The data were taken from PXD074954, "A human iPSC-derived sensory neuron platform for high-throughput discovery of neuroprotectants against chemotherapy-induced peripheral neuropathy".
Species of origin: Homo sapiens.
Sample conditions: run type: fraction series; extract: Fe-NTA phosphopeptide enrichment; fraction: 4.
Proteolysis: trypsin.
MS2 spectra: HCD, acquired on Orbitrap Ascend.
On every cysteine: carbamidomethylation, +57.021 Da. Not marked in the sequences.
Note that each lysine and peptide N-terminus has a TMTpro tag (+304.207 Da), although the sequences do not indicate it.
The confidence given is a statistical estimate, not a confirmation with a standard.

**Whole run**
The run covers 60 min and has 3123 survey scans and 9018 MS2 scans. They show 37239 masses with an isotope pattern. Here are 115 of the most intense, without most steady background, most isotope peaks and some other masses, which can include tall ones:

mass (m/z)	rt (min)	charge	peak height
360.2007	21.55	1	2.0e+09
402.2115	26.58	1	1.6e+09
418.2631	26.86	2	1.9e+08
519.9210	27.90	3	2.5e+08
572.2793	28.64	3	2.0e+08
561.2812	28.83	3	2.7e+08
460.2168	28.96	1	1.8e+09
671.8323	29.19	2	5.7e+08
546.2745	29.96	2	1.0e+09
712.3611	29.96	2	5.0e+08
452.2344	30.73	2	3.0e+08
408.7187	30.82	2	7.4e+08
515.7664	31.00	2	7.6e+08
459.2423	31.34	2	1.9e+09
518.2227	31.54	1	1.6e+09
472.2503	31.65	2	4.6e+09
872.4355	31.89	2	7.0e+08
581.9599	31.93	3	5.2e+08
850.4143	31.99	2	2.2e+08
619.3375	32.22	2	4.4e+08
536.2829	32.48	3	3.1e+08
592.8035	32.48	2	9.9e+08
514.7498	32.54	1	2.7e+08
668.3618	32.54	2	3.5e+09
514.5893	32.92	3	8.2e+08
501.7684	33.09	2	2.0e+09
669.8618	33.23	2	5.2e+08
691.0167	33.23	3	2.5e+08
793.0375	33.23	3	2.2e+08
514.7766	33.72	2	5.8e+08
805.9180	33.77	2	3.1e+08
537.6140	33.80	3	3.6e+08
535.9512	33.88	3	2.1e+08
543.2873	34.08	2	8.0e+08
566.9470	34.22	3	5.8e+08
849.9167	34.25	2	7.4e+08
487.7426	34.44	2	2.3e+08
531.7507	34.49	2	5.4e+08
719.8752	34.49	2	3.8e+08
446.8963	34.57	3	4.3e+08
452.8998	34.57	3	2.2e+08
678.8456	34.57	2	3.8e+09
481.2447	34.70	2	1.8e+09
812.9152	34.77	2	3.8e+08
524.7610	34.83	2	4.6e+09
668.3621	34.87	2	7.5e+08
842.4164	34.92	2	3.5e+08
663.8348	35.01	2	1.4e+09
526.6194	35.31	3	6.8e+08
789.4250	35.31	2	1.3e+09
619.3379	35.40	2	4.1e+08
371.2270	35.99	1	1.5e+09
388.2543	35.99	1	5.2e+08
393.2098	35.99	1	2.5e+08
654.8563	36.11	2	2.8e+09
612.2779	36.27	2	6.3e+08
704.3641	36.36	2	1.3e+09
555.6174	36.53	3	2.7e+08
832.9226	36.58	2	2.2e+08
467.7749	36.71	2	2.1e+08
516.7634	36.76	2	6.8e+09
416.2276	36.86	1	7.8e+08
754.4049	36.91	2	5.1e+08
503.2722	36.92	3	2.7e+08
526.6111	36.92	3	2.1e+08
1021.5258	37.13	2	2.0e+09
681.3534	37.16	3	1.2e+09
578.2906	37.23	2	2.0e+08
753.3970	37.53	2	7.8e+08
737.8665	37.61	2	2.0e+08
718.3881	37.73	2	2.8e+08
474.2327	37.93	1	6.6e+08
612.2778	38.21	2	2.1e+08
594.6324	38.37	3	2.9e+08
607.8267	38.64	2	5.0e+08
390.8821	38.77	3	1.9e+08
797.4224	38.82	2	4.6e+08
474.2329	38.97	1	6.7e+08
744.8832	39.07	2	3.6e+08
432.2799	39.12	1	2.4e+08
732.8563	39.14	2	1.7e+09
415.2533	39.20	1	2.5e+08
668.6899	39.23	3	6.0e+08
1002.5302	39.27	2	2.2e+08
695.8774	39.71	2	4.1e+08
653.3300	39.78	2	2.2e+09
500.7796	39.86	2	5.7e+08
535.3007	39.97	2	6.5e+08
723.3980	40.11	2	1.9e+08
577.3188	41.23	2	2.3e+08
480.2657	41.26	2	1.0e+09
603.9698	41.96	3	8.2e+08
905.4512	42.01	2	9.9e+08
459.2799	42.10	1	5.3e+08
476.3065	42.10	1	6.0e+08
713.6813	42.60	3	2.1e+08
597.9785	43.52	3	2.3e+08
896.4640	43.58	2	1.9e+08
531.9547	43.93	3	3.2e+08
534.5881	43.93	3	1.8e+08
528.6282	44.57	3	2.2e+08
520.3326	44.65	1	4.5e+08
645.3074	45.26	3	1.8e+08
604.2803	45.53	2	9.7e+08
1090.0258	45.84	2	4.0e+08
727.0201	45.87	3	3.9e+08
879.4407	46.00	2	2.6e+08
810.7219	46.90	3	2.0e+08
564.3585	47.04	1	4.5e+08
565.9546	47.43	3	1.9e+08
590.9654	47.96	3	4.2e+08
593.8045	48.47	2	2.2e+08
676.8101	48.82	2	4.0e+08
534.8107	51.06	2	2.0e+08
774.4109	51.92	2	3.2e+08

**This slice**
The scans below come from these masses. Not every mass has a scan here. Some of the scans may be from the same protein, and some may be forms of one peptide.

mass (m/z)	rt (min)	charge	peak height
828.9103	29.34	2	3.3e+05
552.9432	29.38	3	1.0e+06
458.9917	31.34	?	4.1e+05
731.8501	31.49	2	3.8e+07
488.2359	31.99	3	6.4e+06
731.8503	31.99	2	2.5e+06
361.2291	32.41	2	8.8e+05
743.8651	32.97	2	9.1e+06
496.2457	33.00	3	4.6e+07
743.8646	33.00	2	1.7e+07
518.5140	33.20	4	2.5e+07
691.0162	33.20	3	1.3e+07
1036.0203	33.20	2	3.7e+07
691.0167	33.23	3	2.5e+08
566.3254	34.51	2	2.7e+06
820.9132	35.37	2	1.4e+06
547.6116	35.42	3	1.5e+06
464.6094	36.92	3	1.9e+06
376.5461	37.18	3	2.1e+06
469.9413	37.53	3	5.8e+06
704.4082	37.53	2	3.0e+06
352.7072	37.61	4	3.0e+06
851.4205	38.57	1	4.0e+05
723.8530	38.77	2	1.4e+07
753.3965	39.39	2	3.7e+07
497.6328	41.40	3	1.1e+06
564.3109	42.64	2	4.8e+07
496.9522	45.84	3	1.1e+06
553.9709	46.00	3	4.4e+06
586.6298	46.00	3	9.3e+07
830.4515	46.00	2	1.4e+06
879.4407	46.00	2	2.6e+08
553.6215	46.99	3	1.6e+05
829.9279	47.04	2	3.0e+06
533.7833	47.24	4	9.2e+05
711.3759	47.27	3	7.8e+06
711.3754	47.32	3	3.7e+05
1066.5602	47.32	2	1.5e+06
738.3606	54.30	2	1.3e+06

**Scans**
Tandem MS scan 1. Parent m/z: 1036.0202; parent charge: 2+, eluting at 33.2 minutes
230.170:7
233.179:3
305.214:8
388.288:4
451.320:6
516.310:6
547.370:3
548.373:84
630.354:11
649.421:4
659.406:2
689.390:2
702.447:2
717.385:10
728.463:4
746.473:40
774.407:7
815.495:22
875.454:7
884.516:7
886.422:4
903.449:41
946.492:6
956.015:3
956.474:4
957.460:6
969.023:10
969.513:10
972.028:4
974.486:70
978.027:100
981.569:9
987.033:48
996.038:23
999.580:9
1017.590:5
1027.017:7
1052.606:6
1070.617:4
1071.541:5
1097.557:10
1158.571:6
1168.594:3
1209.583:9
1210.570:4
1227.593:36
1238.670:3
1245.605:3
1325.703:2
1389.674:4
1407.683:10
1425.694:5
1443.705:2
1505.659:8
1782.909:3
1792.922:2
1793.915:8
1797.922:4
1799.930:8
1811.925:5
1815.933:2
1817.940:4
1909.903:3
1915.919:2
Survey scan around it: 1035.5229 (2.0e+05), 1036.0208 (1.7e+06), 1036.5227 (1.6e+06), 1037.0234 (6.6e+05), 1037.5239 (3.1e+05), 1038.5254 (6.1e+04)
Best hit: PNNSGEAPSS[Phospho]PTPK
Certainty: very likely, 90%
Annotated peaks: 451.320 [y1]; 548.373 [y2]; 649.421 [y3]; 746.473 [y4]; 1097.557 [y7]; 1168.594 [y8]; 516.310 [b2]; 630.354 [b3]; 717.385 [b4]; 774.407 [b5]; 903.449 [b6]; 974.486 [b7]; 1071.541 [b8]; 1158.571 [b9]; 728.463 [y4-H2O]; 815.495 [y5-H3PO4]; 999.580 [y7-H3PO4]; 1070.617 [y8-H3PO4]; 886.422 [b6-NH3]; 956.474 [b7-H2O]; 957.460 [b7-NH3]; 1227.593 [b10-H3PO4]; 1425.694 [b12-H3PO4]; 1505.659 [b12-H2O]; 689.390 [a4]; 875.454 [a6]; 946.492 [a7]; 987.033 [precursor-H3PO4²⁺]; 1027.017 [precursor-H2O²⁺]; 305.214 [cleaved tag]

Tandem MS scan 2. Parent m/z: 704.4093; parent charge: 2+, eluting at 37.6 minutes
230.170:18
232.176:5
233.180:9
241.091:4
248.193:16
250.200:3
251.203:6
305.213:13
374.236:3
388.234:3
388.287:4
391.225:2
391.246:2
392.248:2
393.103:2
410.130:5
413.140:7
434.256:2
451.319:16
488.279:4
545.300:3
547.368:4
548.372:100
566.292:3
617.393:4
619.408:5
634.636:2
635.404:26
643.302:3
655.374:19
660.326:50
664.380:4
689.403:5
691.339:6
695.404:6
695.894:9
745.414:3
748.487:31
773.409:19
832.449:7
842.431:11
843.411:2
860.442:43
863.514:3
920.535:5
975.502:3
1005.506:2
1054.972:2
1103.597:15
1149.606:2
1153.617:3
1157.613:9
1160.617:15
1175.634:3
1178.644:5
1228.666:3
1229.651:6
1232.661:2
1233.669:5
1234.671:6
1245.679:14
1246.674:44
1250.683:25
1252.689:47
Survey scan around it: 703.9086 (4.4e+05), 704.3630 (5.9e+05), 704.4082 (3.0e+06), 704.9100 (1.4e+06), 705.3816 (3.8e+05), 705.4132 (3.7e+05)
Best hit: S[Dehydrated]NGDLSPK
Certainty: likely, 80%
Could also be: none of these - long shot, 20%
Annotated peaks: 451.319 [y1]; 548.372 [y2]; 635.404 [y3]; 748.487 [y4]; 863.514 [y5]; 920.535 [y6]; 374.236 [b1]; 488.279 [b2]; 545.300 [b3]; 660.326 [b4]; 773.409 [b5]; 860.442 [b6]; 617.393 [y3-H2O]; 643.302 [b4-NH3]; 842.431 [b6-H2O]; 843.411 [b6-NH3]; 745.414 [a5]; 832.449 [a6]; 695.404 [precursor-H2O²⁺]; 695.894 [precursor-NH3²⁺]; 305.213 [cleaved tag]

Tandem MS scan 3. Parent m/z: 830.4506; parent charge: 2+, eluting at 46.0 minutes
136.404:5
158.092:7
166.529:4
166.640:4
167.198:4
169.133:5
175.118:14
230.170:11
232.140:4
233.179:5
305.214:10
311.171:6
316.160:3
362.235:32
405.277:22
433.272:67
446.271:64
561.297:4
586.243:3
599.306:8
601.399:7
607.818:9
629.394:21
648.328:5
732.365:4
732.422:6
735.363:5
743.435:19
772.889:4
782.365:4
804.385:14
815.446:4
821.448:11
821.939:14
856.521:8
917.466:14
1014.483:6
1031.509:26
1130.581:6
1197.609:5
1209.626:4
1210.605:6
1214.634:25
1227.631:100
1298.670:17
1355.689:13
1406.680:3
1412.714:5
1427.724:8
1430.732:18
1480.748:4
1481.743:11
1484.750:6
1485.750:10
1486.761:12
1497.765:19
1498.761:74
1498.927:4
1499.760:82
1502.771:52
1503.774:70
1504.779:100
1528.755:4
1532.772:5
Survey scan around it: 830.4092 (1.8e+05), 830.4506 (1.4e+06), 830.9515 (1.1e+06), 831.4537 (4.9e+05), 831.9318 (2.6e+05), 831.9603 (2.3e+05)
Best hit: GAPVNIS[Dehydrated]SSDLTGR
Certainty: very likely, 85%
Could also be: none of these - long shot, 15%
Annotated peaks: 175.118 [y1]; 232.140 [y2]; 446.271 [y4]; 561.297 [y5]; 648.328 [y6]; 735.363 [y7]; 804.385 [y8]; 917.466 [y9]; 1031.509 [y10]; 1130.581 [y11]; 1227.631 [y12]; 1298.670 [y13]; 362.235 [b1]; 433.272 [b2]; 629.394 [b4]; 743.435 [b5]; 856.521 [b6]; 1214.634 [b10]; 158.092 [y1-NH3]; 316.160 [y3-NH3]; 1014.483 [y10-NH3]; 1209.626 [y12-H2O]; 1210.605 [y12-NH3]; 1197.609 [b10-NH3]; 405.277 [a2]; 601.399 [a4]; 821.448 [precursor-H2O²⁺]; 821.939 [precursor-NH3²⁺]; 311.171 [int(PVN)]; 305.214 [cleaved tag]

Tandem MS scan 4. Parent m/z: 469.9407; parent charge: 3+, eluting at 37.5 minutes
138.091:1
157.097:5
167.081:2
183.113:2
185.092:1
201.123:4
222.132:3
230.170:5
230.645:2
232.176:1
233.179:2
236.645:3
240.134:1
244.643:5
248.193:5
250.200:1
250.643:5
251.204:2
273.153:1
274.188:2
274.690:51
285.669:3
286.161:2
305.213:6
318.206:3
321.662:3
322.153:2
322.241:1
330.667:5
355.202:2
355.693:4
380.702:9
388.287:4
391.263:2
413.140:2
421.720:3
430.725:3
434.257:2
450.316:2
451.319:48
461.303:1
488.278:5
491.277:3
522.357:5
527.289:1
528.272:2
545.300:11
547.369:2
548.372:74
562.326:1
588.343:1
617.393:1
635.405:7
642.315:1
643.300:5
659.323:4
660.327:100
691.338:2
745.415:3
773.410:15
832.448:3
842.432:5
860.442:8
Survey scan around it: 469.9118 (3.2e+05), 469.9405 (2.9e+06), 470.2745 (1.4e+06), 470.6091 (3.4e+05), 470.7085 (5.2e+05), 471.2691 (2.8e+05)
Best hit: S[Dehydrated]NGDLSPK
Certainty: very likely, 85%
Could also be: none of these - long shot, 15%
Annotated peaks: 451.319 [y1]; 548.372 [y2]; 274.690 [y2²⁺]; 635.405 [y3]; 318.206 [y3²⁺]; 488.278 [b2]; 545.300 [b3]; 660.327 [b4]; 773.410 [b5]; 860.442 [b6]; 617.393 [y3-H2O]; 527.289 [b3-H2O]; 528.272 [b3-NH3]; 642.315 [b4-H2O]; 643.300 [b4-NH3]; 842.432 [b6-H2O]; 745.415 [a5]; 832.448 [a6]; 157.097 [int(SP-CO)]; 167.081 [int(SP-H2O)]; 183.113 [int(LS-H2O)]; 185.092 [int(SP)]; 201.123 [int(LS)]; 305.213 [cleaved tag]

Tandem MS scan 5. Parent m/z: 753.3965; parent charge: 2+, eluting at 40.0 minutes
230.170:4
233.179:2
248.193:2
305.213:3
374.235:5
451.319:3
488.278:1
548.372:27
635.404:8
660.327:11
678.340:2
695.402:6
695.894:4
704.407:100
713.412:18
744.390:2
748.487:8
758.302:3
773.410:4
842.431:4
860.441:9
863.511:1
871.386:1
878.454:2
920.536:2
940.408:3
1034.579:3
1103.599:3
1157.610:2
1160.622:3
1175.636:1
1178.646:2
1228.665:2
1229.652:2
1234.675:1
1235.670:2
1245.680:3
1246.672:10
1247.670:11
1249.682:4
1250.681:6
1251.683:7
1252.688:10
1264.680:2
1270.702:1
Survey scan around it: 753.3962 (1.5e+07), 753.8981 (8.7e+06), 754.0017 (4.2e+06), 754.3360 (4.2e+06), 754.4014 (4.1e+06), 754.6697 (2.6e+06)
Against scan 4, the neutral mass is about 97.98 Da heavier. Shared peaks include scan 4's y1, y2 and y3. Shifted by that mass: scan 4's b4 to 758.302, b5 to 871.386.
Best hit: S[Phospho]NGDLSPK
Certainty: near certain, 99%
Annotated peaks: 451.319 [y1]; 548.372 [y2]; 635.404 [y3]; 748.487 [y4]; 863.511 [y5]; 920.536 [y6]; 1034.579 [y7]; 758.302 [b4]; 871.386 [b5]; 488.278 [b2-H3PO4]; 660.327 [b4-H3PO4]; 773.410 [b5-H3PO4]; 860.441 [b6-H3PO4]; 940.408 [b6-H2O]; 704.407 [precursor-H3PO4²⁺]; 744.390 [precursor-H2O²⁺]; 305.213 [cleaved tag]

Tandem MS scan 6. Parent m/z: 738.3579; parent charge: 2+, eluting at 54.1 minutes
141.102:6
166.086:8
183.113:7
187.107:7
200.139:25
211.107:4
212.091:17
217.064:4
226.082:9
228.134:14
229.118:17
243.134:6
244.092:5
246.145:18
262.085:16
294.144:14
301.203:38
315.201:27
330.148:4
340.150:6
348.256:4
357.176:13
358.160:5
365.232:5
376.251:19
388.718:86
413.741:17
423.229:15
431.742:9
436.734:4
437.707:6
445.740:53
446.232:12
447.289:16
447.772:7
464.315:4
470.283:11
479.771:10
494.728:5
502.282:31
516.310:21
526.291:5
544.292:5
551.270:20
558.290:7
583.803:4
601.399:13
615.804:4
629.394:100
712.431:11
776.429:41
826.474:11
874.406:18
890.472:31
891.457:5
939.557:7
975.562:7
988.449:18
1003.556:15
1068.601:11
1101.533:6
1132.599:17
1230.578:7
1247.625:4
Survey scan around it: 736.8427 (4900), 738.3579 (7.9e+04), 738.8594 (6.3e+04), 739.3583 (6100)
Best hit: AAS[Phospho]LM[Oxidation]NLENI
Certainty: near certain, 99%
Annotated peaks: 246.145 [y2]; 376.251 [b1]; 447.289 [b2]; 874.406 [b5]; 988.449 [b6]; 1101.533 [b7]; 1230.578 [b8]; 228.134 [y2-H2O]; 229.118 [y2-NH3]; 357.176 [y3-H2O]; 358.160 [y3-NH3]; 516.310 [b3-H3PO4]; 629.394 [b4-H3PO4]; 776.429 [b5-H3PO4]; 890.472 [b6-H3PO4]; 1003.556 [b7-H3PO4]; 1132.599 [b8-H3PO4]; 348.256 [a1]

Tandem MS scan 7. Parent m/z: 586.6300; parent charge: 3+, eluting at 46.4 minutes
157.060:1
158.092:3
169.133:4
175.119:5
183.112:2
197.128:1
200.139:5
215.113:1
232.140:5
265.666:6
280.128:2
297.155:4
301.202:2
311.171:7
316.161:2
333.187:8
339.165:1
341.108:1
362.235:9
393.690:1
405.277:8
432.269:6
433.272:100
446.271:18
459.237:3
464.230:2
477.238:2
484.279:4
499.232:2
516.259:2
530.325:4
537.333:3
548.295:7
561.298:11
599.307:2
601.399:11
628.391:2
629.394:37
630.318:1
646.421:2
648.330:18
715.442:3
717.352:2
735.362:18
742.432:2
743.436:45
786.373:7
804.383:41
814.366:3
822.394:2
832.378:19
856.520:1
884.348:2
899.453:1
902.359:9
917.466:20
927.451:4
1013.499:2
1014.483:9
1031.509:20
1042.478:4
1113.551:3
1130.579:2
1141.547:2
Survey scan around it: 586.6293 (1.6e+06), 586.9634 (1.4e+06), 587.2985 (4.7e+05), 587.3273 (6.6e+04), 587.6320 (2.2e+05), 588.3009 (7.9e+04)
Relative to scan 3, the neutral mass is about 97.98 Da heavier. Shared peaks include that scan's b5, b6, y1, y2, y4, y5, y6 and y7. Shifted by that mass: scan 3's y8 to 902.359.
Best hit: GAPVNIS[Phospho]SSDLTGR
Certainty: very likely, 95%
Annotated peaks: 175.119 [y1]; 232.140 [y2]; 333.187 [y3]; 446.271 [y4]; 561.298 [y5]; 648.330 [y6]; 735.362 [y7]; 902.359 [y8]; 362.235 [b1]; 433.272 [b2]; 530.325 [b3]; 629.394 [b4]; 743.436 [b5]; 856.520 [b6]; 158.092 [y1-NH3]; 215.113 [y2-NH3]; 316.161 [y3-NH3]; 630.318 [y6-H2O]; 717.352 [y7-H2O]; 804.383 [y8-H3PO4]; 884.348 [y8-H2O]; 917.466 [y9-H3PO4]; 459.237 [y9-H3PO4²⁺]; 1031.509 [y10-H3PO4]; 516.259 [y10-H3PO4²⁺]; 1130.579 [y11-H3PO4]; 405.277 [a2]; 601.399 [a4]; 715.442 [a5]; 169.133 [int(PV-CO)]; 197.128 [int(PV)]; 311.171 [int(PVN)]

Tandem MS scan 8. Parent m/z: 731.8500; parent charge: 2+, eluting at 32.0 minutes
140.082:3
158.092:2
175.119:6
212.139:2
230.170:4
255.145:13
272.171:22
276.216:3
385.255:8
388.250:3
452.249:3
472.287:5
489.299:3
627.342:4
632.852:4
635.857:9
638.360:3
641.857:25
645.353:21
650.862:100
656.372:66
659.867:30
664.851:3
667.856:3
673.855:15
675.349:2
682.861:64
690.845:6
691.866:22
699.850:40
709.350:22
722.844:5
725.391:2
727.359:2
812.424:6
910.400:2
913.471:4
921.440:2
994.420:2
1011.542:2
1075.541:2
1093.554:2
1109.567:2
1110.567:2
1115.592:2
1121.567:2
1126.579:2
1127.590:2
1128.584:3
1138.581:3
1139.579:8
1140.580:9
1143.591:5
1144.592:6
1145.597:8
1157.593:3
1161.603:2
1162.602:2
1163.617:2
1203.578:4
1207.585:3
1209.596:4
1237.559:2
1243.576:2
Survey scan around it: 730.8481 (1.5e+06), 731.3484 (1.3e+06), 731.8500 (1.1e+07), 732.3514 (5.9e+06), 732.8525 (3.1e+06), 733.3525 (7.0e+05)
Best hit: M[Oxidation]TSS[Phospho]PSSIPR
Certainty: very likely, 90%
Could also be: M[Oxidation]TSSPS[Phospho]SIPR - long shot, 5%
Too few site-determining ions to place the modification firmly.
Annotated peaks, taking the likeliest candidate: 175.119 [y1]; 272.171 [y2]; 385.255 [y3]; 472.287 [y4]; 656.372 [y6]; 910.400 [y8]; 452.249 [b1]; 158.092 [y1-NH3]; 255.145 [y2-NH3]; 638.360 [y6-H2O]; 725.391 [y7-H3PO4]; 812.424 [y8-H3PO4]; 913.471 [y9-H3PO4]; 994.420 [y9-NH3]; 489.299 [b2-CH4SO]; 709.350 [b4-H3PO4]; 1093.554 [b8-H3PO4]; 682.861 [precursor-H3PO4²⁺]; 699.850 [precursor-CH4SO²⁺]; 722.844 [precursor-H2O²⁺]

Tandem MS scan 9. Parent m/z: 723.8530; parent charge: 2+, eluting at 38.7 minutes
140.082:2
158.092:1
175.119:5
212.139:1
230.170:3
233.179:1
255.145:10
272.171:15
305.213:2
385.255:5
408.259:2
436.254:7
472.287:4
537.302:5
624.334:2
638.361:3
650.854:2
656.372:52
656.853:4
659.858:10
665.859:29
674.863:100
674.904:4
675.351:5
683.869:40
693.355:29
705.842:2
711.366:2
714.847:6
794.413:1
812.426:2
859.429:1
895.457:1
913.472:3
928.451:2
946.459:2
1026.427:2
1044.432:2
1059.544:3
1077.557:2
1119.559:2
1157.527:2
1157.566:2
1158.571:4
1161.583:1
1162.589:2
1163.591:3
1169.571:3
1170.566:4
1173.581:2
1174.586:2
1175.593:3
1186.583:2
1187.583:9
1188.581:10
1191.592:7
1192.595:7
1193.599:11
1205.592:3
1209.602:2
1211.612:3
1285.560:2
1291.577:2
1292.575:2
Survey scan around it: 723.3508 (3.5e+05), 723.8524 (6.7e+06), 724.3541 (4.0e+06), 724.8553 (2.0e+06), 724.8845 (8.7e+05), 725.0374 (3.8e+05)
Relative to scan 8, the neutral mass is about 15.99 Da lighter. The peaks in common include that scan's y1, y2, y3, y4 and y6. Moved by the same mass: scan 8's b1 to 436.254.
Best hit: MTSS[Phospho]PSSIPR
Certainty: very likely, 95%
Annotated peaks: 175.119 [y1]; 272.171 [y2]; 385.255 [y3]; 472.287 [y4]; 656.372 [y6]; 436.254 [b1]; 537.302 [b2]; 624.334 [b3]; 158.092 [y1-NH3]; 255.145 [y2-NH3]; 638.361 [y6-H2O]; 812.426 [y8-H3PO4]; 913.472 [y9-H3PO4]; 693.355 [b4-H3PO4]; 1044.432 [b7-H2O]; 1077.557 [b8-H3PO4]; 1157.527 [b8-H2O]; 408.259 [a1]; 674.863 [precursor-H3PO4²⁺]; 714.847 [precursor-H2O²⁺]; 305.213 [cleaved tag]

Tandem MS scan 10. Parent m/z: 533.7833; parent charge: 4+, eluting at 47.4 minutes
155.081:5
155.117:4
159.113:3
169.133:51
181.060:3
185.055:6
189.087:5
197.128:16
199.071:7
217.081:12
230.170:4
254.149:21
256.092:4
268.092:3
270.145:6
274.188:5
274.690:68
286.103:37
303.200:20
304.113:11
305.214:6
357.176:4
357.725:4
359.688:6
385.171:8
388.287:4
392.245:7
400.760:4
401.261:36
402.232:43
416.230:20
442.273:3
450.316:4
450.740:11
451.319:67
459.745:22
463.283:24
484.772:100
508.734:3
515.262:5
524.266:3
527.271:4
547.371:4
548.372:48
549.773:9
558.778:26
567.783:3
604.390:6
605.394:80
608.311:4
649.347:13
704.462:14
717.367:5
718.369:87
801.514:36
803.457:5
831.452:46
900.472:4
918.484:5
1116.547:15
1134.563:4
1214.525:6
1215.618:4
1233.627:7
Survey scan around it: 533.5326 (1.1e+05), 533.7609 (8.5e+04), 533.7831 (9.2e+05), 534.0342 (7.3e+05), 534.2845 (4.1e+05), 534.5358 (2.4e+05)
Best hit: SAADS[Phospho]ISESVPVGPK
Certainty: near certain, 99%
Annotated peaks: 451.319 [y1]; 548.372 [y2]; 274.690 [y2²⁺]; 605.394 [y3]; 303.200 [y3²⁺]; 704.462 [y4]; 801.514 [y5]; 401.261 [y5²⁺]; 392.245 [b1]; 463.283 [b2]; 649.347 [b4]; 718.369 [b5-H3PO4]; 831.452 [b6-H3PO4]; 918.484 [b7-H3PO4]; 1134.563 [b9-H3PO4]; 1214.525 [b9-H2O]; 1233.627 [b10-H3PO4]; 155.081 [int(GP)]; 169.133 [int(VP-CO)]; 189.087 [int(SE-CO)]; 197.128 [int(VP)]; 199.071 [int(SE-H2O)]; 217.081 [int(SE)]; 254.149 [int(PVG)]; 286.103 [int(SES-H2O)]; 304.113 [int(SES)]; 305.214 [cleaved tag]

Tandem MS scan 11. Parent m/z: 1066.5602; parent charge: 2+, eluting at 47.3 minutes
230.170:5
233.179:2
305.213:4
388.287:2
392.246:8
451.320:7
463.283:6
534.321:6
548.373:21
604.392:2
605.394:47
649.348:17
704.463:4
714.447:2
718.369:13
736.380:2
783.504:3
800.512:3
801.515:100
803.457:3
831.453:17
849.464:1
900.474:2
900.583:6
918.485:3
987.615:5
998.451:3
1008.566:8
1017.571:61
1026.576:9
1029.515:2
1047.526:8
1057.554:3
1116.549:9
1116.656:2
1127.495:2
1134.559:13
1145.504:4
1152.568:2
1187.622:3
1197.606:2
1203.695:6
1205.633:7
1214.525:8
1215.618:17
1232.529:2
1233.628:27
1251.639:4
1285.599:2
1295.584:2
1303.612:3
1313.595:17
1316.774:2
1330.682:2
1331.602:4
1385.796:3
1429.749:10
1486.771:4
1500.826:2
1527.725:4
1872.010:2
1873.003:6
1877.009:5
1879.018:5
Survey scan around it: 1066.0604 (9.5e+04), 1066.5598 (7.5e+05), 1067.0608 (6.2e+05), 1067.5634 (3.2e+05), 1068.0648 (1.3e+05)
The same neutral mass as scan 10, at another charge and at about the same time. Recurring here: that scan's b1, b2, b4, y1, y2, y3, y4 and y5.
Best hit: SAADS[Phospho]ISESVPVGPK
Certainty: very likely, 95%
Annotated peaks: 451.320 [y1]; 548.373 [y2]; 605.394 [y3]; 704.463 [y4]; 801.515 [y5]; 900.583 [y6]; 987.615 [y7]; 1116.656 [y8]; 1203.695 [y9]; 1316.774 [y10]; 392.246 [b1]; 463.283 [b2]; 534.321 [b3]; 649.348 [b4]; 1145.504 [b8]; 1232.529 [b9]; 1331.602 [b10]; 1527.725 [b12]; 1385.796 [y11-H3PO4]; 1500.826 [y12-H3PO4]; 718.369 [b5-H3PO4]; 831.453 [b6-H3PO4]; 918.485 [b7-H3PO4]; 998.451 [b7-H2O]; 1047.526 [b8-H3PO4]; 1127.495 [b8-H2O]; 1134.559 [b9-H3PO4]; 1214.525 [b9-H2O]; 1233.628 [b10-H3PO4]; 1313.595 [b10-H2O]; 1330.682 [b11-H3PO4]; 1429.749 [b12-H3PO4]; 1486.771 [b13-H3PO4]; 1303.612 [a10]; 1017.571 [precursor-H3PO4²⁺]; 1057.554 [precursor-H2O²⁺]; 305.213 [cleaved tag]

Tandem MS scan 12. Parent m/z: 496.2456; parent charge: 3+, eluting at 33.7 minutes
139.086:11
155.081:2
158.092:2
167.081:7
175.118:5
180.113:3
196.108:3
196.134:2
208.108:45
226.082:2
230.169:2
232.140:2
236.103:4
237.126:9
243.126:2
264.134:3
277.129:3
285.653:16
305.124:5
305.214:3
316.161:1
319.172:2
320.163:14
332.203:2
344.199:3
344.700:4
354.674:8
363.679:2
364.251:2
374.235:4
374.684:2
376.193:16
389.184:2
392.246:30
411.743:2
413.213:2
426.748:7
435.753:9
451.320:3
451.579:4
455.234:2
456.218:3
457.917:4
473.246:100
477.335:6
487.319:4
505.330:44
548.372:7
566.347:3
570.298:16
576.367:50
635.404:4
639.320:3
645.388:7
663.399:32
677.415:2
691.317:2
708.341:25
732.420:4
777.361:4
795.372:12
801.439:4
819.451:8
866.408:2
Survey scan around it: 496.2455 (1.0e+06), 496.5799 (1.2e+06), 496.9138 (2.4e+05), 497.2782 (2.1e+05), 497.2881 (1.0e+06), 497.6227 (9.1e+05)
Best hit: SLASSS[Phospho]PPGSGR
Certainty: near certain, 98%
Annotated peaks: 175.118 [y1]; 232.140 [y2]; 319.172 [y3]; 376.193 [y4]; 473.246 [y5]; 237.126 [y5²⁺]; 570.298 [y6]; 285.653 [y6²⁺]; 392.246 [b1]; 505.330 [b2]; 576.367 [b3]; 663.399 [b4]; 158.092 [y1-NH3]; 455.234 [y5-H2O]; 456.218 [y5-NH3]; 639.320 [y7-H3PO4]; 320.163 [y7-H3PO4²⁺]; 363.679 [y8-H3PO4²⁺]; 487.319 [b2-H2O]; 645.388 [b4-H2O]; 732.420 [b5-H2O]; 819.451 [b6-H3PO4]; 364.251 [a1]; 477.335 [a2]; 548.372 [a3]; 635.404 [a4]; 155.081 [int(PG)]; 305.214 [cleaved tag]

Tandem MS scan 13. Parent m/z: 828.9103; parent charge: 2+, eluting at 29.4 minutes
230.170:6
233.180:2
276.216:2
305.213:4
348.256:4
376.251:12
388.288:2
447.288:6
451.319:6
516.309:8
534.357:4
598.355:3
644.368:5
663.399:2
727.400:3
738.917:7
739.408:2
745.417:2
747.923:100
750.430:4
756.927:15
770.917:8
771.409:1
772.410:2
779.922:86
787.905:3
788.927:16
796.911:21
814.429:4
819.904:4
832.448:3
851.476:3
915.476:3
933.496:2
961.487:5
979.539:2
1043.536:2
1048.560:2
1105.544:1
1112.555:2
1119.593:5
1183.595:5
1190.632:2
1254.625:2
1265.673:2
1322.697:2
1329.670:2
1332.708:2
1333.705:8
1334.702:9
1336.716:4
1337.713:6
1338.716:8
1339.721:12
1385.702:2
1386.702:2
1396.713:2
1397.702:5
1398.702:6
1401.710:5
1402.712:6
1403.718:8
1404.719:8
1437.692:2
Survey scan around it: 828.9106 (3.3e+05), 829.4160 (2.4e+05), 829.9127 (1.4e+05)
Best hit: AAS[Phospho]QTSEM[Oxidation]K
Certainty: near certain, 99%
Annotated peaks: 451.319 [y1]; 598.355 [y2]; 727.400 [y3]; 814.429 [y4]; 915.476 [y5]; 1043.536 [y6]; 376.251 [b1]; 447.288 [b2]; 534.357 [y2-CH4SO]; 663.399 [y3-CH4SO]; 750.430 [y4-CH4SO]; 851.476 [y5-CH4SO]; 979.539 [y6-CH4SO]; 1112.555 [y7-H3PO4]; 1183.595 [y8-H3PO4]; 516.309 [b3-H3PO4]; 644.368 [b4-H3PO4]; 745.417 [b5-H3PO4]; 832.448 [b6-H3PO4]; 961.487 [b7-H3PO4]; 348.256 [a1]; 779.922 [precursor-H3PO4²⁺]; 796.911 [precursor-CH4SO²⁺]; 819.904 [precursor-H2O²⁺]; 305.213 [cleaved tag]

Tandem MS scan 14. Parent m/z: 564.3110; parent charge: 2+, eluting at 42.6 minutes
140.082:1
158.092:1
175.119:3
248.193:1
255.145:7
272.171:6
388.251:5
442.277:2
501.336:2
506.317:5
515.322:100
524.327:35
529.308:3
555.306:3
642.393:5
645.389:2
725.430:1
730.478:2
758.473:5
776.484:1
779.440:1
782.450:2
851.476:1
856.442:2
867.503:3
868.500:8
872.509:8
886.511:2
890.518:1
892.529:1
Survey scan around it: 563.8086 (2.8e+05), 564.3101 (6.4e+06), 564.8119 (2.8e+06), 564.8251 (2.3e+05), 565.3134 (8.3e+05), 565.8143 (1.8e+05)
Best hit: T[Phospho]ISGIPR
Certainty: near certain, 99%
Annotated peaks: 175.119 [y1]; 272.171 [y2]; 442.277 [y4]; 529.308 [y5]; 642.393 [y6]; 856.442 [b5]; 158.092 [y1-NH3]; 255.145 [y2-NH3]; 501.336 [b2-H3PO4]; 645.389 [b4-H3PO4]; 758.473 [b5-H3PO4]; 515.322 [precursor-H3PO4²⁺]; 555.306 [precursor-H2O²⁺]

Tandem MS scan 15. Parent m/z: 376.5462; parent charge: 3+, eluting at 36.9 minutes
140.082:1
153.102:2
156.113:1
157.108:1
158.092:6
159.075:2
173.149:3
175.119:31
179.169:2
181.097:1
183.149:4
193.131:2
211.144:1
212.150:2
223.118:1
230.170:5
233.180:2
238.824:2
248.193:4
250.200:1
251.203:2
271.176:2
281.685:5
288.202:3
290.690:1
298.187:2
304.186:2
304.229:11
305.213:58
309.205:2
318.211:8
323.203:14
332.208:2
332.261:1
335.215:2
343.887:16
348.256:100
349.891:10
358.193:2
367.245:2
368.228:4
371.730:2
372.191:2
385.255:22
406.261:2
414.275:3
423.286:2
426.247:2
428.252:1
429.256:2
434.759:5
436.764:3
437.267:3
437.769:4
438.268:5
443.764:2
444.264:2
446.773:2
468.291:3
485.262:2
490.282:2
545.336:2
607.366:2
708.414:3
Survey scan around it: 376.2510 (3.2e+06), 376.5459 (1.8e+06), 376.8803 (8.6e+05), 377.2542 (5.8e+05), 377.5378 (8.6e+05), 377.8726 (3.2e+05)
Best hit: unassigned

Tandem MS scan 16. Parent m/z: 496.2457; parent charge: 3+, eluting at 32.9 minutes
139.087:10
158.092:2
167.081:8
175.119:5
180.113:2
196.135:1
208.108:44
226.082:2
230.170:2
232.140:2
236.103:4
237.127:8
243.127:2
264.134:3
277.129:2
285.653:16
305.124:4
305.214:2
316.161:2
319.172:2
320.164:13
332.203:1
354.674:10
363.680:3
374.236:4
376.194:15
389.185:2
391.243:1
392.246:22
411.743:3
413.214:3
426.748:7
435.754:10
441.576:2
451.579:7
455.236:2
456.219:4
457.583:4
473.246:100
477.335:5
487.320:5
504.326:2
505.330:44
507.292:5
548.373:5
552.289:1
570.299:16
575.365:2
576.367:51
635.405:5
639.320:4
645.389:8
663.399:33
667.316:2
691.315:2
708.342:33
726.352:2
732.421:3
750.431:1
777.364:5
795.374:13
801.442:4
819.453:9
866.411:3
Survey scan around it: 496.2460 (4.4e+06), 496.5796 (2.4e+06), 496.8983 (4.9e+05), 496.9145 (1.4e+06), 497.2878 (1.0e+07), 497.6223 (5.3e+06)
Same precursor as scan 12. Shared peaks include scan 12's y1, y2, y3, y4, y5, y5²⁺, y6 and y6²⁺.
Best hit: SLASSS[Phospho]PPGSGR
Certainty: near certain, 99%
Annotated peaks: 175.119 [y1]; 232.140 [y2]; 319.172 [y3]; 376.194 [y4]; 473.246 [y5]; 237.127 [y5²⁺]; 570.299 [y6]; 285.653 [y6²⁺]; 392.246 [b1]; 505.330 [b2]; 576.367 [b3]; 663.399 [b4]; 750.431 [b5]; 158.092 [y1-NH3]; 455.236 [y5-H2O]; 456.219 [y5-NH3]; 552.289 [y6-H2O]; 639.320 [y7-H3PO4]; 320.164 [y7-H3PO4²⁺]; 726.352 [y8-H3PO4]; 363.680 [y8-H3PO4²⁺]; 487.320 [b2-H2O]; 645.389 [b4-H2O]; 732.421 [b5-H2O]; 819.453 [b6-H3PO4]; 477.335 [a2]; 548.373 [a3]; 635.405 [a4]; 305.214 [cleaved tag]

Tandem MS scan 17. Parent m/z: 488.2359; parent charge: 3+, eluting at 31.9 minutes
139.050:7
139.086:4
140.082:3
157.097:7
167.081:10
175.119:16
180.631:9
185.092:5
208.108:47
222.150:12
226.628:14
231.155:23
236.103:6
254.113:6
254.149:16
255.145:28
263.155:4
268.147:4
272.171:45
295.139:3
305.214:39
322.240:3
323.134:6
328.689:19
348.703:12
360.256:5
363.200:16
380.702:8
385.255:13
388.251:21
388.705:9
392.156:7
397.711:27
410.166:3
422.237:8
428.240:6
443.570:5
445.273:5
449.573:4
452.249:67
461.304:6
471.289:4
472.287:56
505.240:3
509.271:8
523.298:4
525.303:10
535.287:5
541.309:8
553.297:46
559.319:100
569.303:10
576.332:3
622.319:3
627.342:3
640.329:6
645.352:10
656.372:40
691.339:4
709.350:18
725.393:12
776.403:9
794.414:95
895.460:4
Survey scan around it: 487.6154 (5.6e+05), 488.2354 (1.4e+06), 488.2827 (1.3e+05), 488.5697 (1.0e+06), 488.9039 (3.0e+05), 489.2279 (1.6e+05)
The same neutral mass as scan 8, at another charge and at about the same time. Recurring here: that scan's b1, y1, y2, y3, y4 and y6.
Best hit: M[Oxidation]TSS[Phospho]PSSIPR
Certainty: near certain, 99%
Annotated peaks: 175.119 [y1]; 272.171 [y2]; 385.255 [y3]; 472.287 [y4]; 559.319 [y5]; 656.372 [y6]; 328.689 [y6²⁺]; 452.249 [b1]; 553.297 [b2]; 640.329 [b3]; 255.145 [y2-NH3]; 541.309 [y5-H2O]; 725.393 [y7-H3PO4]; 363.200 [y7-H3PO4²⁺]; 535.287 [b2-H2O]; 576.332 [b3-CH4SO]; 622.319 [b3-H2O]; 709.350 [b4-H3PO4]; 525.303 [a2]; 157.097 [int(PS-CO)]; 167.081 [int(PS-H2O)]; 185.092 [int(PS)]; 305.214 [cleaved tag]

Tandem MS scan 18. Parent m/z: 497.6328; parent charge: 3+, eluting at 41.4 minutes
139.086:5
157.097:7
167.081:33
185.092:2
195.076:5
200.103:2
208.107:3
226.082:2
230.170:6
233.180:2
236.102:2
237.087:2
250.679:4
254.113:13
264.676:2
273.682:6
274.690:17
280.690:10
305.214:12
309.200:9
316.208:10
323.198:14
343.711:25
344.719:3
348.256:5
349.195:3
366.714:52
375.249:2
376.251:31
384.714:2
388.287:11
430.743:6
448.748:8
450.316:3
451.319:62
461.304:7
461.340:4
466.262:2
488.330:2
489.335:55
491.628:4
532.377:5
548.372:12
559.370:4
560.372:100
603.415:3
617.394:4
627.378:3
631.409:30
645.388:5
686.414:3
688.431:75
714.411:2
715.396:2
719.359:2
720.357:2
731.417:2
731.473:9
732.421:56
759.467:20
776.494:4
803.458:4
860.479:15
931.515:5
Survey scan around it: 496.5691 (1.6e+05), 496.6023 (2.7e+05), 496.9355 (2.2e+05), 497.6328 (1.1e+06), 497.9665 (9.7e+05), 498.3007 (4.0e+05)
Best hit: ALAAGADS[Dehydrated]PK
Certainty: very likely, 90%
Annotated peaks: 451.319 [y1]; 548.372 [y2]; 274.690 [y2²⁺]; 617.394 [y3]; 309.200 [y3²⁺]; 732.421 [y4]; 366.714 [y4²⁺]; 803.458 [y5]; 860.479 [y6]; 430.743 [y6²⁺]; 931.515 [y7]; 466.262 [y7²⁺]; 376.251 [b1]; 489.335 [b2]; 560.372 [b3]; 631.409 [b4]; 688.431 [b5]; 759.467 [b6]; 714.411 [y4-H2O]; 715.396 [y4-NH3]; 348.256 [a1]; 461.340 [a2]; 532.377 [a3]; 603.415 [a4]; 731.473 [a6]; 491.628 [precursor-H2O³⁺]; 139.086 [int(S[Dehydrated]P-CO)]; 167.081 [int(S[Dehydrated]P)]; 200.103 [int(AAG)]; 305.214 [cleaved tag]

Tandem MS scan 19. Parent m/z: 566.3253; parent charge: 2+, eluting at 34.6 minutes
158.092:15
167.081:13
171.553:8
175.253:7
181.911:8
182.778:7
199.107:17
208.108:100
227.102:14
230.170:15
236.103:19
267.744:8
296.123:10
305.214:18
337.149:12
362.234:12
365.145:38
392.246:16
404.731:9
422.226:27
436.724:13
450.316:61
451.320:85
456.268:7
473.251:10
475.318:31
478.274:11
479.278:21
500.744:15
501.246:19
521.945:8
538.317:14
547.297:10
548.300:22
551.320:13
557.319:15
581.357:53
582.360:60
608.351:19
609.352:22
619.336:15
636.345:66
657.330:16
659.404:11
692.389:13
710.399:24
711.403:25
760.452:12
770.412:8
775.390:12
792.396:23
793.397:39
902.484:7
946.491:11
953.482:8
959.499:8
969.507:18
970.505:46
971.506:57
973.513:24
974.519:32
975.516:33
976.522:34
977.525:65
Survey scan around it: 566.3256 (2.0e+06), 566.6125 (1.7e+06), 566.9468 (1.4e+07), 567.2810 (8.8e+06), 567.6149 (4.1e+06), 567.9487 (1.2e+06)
Best hit: GLPSTAS[Dehydrated]GR
Certainty: long shot, 35%
Could also be: none of these - likely, 65%
Annotated peaks: 657.330 [y7]; 770.412 [y8]; 362.234 [b1]; 475.318 [b2]; 659.404 [b4]; 760.452 [b5]; 158.092 [y1-NH3]; 557.319 [precursor-H2O²⁺]; 305.214 [cleaved tag]

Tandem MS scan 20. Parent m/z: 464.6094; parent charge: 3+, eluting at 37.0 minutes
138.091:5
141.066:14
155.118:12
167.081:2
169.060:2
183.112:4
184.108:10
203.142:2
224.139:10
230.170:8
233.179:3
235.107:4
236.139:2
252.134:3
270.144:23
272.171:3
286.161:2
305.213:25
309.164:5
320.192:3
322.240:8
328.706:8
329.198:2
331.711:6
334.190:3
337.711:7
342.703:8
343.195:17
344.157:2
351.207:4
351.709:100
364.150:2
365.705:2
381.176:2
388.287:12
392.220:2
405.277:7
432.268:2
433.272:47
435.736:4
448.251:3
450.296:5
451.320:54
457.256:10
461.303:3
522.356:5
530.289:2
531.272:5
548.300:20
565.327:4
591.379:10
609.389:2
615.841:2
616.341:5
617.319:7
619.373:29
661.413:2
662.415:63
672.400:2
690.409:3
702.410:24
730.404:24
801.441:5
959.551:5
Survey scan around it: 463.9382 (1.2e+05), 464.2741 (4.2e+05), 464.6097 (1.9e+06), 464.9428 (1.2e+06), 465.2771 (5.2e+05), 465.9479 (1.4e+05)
Best hit: QAEPNPK
Certainty: toss-up, 50%
Could also be: none of these - toss-up, 50%
Annotated peaks: 451.320 [y1]; 662.415 [y3]; 331.711 [y3²⁺]; 959.551 [y6]; 433.272 [b1]; 730.404 [b4]; 405.277 [a1]; 702.410 [a4]; 305.213 [cleaved tag]

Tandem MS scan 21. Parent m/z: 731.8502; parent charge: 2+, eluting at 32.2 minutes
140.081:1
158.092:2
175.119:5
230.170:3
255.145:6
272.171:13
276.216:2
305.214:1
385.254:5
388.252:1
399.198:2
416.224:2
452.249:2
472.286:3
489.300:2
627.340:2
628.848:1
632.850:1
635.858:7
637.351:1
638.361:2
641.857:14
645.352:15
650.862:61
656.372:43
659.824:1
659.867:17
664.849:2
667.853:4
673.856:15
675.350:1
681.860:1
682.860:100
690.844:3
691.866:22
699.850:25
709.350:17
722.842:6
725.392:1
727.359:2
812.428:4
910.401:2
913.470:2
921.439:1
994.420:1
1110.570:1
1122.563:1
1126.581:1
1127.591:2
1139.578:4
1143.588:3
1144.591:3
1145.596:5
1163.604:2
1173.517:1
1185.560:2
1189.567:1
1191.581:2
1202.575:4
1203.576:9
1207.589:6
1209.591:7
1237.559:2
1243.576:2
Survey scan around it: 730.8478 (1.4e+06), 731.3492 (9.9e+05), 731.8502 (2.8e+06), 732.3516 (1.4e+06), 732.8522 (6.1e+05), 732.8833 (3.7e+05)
Same neutral mass as scan 17, in a different charge state and at about the same time. Recurring here: that scan's b1, y1, y2, y3, y4 and y6.
Best hit: M[Oxidation]TSS[Phospho]PSSIPR
Certainty: very likely, 90%
Could also be: M[Oxidation]TSSPS[Phospho]SIPR - long shot, 5%
Too few site-determining ions to place the modification firmly.
Annotated peaks, taking the likeliest candidate: 175.119 [y1]; 272.171 [y2]; 385.254 [y3]; 472.286 [y4]; 656.372 [y6]; 910.401 [y8]; 452.249 [b1]; 158.092 [y1-NH3]; 255.145 [y2-NH3]; 638.361 [y6-H2O]; 725.392 [y7-H3PO4]; 812.428 [y8-H3PO4]; 913.470 [y9-H3PO4]; 994.420 [y9-NH3]; 489.300 [b2-CH4SO]; 709.350 [b4-H3PO4]; 1173.517 [b8-H2O]; 682.860 [precursor-H3PO4²⁺]; 699.850 [precursor-CH4SO²⁺]; 722.842 [precursor-H2O²⁺]; 305.214 [cleaved tag]

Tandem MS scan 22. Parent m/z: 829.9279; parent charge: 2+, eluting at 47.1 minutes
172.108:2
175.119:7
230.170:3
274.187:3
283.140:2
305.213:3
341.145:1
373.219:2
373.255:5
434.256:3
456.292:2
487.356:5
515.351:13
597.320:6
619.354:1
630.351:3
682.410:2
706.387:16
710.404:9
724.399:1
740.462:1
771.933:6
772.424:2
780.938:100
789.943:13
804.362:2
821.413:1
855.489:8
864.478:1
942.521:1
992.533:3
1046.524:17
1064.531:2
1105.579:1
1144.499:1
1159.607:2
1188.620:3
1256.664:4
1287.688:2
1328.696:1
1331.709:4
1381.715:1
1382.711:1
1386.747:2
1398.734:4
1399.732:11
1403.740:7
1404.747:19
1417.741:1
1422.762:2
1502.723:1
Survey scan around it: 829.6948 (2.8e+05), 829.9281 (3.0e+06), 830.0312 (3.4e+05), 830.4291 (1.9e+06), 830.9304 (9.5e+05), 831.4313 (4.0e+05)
Best hit: PLPQDSYT[Phospho]VVR
Certainty: near certain, 99%
Annotated peaks: 175.119 [y1]; 274.187 [y2]; 373.255 [y3]; 804.362 [y6]; 1144.499 [y9]; 515.351 [b2]; 740.462 [b4]; 855.489 [b5]; 942.521 [b6]; 1105.579 [b7]; 456.292 [y4-H3PO4]; 619.354 [y5-H3PO4]; 706.387 [y6-H3PO4]; 1046.524 [y9-H3PO4]; 1159.607 [y10-H3PO4]; 1188.620 [b8-H3PO4]; 1287.688 [b9-H3PO4]; 1386.747 [b10-H3PO4]; 487.356 [a2]; 780.938 [precursor-H3PO4²⁺]; 821.413 [precursor-NH3²⁺]; 341.145 [int(PQD)]; 305.213 [cleaved tag]

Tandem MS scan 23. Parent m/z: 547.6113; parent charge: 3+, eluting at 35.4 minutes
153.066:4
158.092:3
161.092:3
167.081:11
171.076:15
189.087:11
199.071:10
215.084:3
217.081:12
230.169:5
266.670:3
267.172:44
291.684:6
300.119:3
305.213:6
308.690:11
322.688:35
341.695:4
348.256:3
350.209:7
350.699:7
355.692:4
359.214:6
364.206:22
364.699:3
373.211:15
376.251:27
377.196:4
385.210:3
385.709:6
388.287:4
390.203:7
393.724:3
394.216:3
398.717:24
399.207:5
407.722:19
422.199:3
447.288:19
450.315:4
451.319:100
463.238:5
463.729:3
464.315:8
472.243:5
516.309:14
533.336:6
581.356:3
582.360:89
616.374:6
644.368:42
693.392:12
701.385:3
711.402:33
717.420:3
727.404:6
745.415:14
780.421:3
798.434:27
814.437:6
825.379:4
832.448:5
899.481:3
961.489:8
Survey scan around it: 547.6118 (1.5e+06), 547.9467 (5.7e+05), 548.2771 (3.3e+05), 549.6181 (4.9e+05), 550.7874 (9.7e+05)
Relative to scan 13, the neutral mass is about 15.99 Da lighter. The peaks in common include scan 13's b1, b2 and y1. Shifted by that mass: scan 13's y2 to 582.360, y3 to 711.402, y4 to 798.434, y5 to 899.481.
Best hit: AAS[Phospho]QTSEMK
Certainty: near certain, 99%
Annotated peaks: 451.319 [y1]; 582.360 [y2]; 291.684 [y2²⁺]; 711.402 [y3]; 798.434 [y4]; 899.481 [y5]; 376.251 [b1]; 447.288 [b2]; 693.392 [y3-H2O]; 780.421 [y4-H2O]; 516.309 [b3-H3PO4]; 644.368 [b4-H3PO4]; 745.415 [b5-H3PO4]; 825.379 [b5-H2O]; 832.448 [b6-H3PO4]; 961.489 [b7-H3PO4]; 348.256 [a1]; 161.092 [int(TS-CO)]; 171.076 [int(TS-H2O)]; 189.087 [int(TS)]; 199.071 [int(SE-H2O)]; 217.081 [int(SE)]; 305.213 [cleaved tag]

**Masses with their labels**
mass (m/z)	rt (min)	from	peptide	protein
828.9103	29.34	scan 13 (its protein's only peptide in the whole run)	AAS[Phospho]QTSEM[Oxidation]K	SYTL2 (or a close relative) (rests on one peptide)
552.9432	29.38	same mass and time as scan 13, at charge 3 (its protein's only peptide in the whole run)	AAS[Phospho]QTSEM[Oxidation]K	SYTL2 (or a close relative) (rests on one peptide)
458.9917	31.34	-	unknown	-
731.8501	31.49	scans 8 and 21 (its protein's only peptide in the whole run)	M[Oxidation]TSS[Phospho]PSSIPR (site uncertain)	FSBP (rests on one peptide)
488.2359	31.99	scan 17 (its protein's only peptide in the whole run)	M[Oxidation]TSS[Phospho]PSSIPR	FSBP (rests on one peptide)
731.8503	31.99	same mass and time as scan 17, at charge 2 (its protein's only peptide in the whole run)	M[Oxidation]TSS[Phospho]PSSIPR	FSBP (rests on one peptide)
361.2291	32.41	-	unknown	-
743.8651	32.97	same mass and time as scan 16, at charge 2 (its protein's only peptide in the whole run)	SLASSS[Phospho]PPGSGR	PPFIA1 (rests on one peptide)
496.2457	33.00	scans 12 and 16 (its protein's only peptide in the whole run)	SLASSS[Phospho]PPGSGR	PPFIA1 (rests on one peptide)
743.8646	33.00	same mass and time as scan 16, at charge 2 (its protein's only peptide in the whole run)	SLASSS[Phospho]PPGSGR	PPFIA1 (rests on one peptide)
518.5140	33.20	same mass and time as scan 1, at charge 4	PNNSGEAPSS[Phospho]PTPK	-
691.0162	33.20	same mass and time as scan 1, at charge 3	PNNSGEAPSS[Phospho]PTPK	-
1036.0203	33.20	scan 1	PNNSGEAPSS[Phospho]PTPK	-
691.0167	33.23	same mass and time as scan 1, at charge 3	PNNSGEAPSS[Phospho]PTPK	-
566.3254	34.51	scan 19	GLPSTAS[Dehydrated]GR (only a guess)	CSNK1D, if the peptide is right
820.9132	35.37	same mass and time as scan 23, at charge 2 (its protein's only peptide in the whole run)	AAS[Phospho]QTSEMK	SYTL2 (or a close relative) (rests on one peptide)
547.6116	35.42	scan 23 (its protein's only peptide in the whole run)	AAS[Phospho]QTSEMK	SYTL2 (or a close relative) (rests on one peptide)
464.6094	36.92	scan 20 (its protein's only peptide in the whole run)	QAEPNPK (uncertain)	FAM110B, if the peptide is right (rests on one peptide)
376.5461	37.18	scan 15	unknown	-
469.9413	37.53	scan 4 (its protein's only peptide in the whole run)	S[Dehydrated]NGDLSPK	MARCKSL1 (rests on one peptide)
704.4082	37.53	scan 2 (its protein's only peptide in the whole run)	S[Dehydrated]NGDLSPK (uncertain)	MARCKSL1, if the peptide is right (rests on one peptide)
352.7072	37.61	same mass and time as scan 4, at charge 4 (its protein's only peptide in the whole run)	S[Dehydrated]NGDLSPK	MARCKSL1 (rests on one peptide)
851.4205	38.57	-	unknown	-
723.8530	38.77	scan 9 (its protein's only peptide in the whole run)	MTSS[Phospho]PSSIPR	FSBP (rests on one peptide)
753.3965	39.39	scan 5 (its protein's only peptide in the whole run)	S[Phospho]NGDLSPK	MARCKSL1 (rests on one peptide)
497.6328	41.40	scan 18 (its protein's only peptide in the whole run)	ALAAGADS[Dehydrated]PK	TBC1D10B (rests on one peptide)
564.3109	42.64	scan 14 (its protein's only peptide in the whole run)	T[Phospho]ISGIPR	NHS (rests on one peptide)
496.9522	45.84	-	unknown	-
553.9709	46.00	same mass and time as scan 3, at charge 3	GAPVNIS[Dehydrated]SSDLTGR	CSNK1D
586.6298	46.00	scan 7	GAPVNIS[Phospho]SSDLTGR	CSNK1D
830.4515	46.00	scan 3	GAPVNIS[Dehydrated]SSDLTGR	CSNK1D
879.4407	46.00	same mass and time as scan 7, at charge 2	GAPVNIS[Phospho]SSDLTGR	CSNK1D
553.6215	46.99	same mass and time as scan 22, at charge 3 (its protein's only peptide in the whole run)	PLPQDSYT[Phospho]VVR	NHSL2 (rests on one peptide)
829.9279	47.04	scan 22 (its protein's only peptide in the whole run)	PLPQDSYT[Phospho]VVR	NHSL2 (rests on one peptide)
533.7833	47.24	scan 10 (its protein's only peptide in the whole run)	SAADS[Phospho]ISESVPVGPK	USP5 (rests on one peptide)
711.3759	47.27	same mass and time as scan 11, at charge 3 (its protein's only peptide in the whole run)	SAADS[Phospho]ISESVPVGPK	USP5 (rests on one peptide)
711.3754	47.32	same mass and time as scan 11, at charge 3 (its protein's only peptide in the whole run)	SAADS[Phospho]ISESVPVGPK	USP5 (rests on one peptide)
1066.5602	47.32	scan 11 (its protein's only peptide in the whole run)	SAADS[Phospho]ISESVPVGPK	USP5 (rests on one peptide)
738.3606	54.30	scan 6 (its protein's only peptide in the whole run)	AAS[Phospho]LM[Oxidation]NLENI	SCLT1 (rests on one peptide)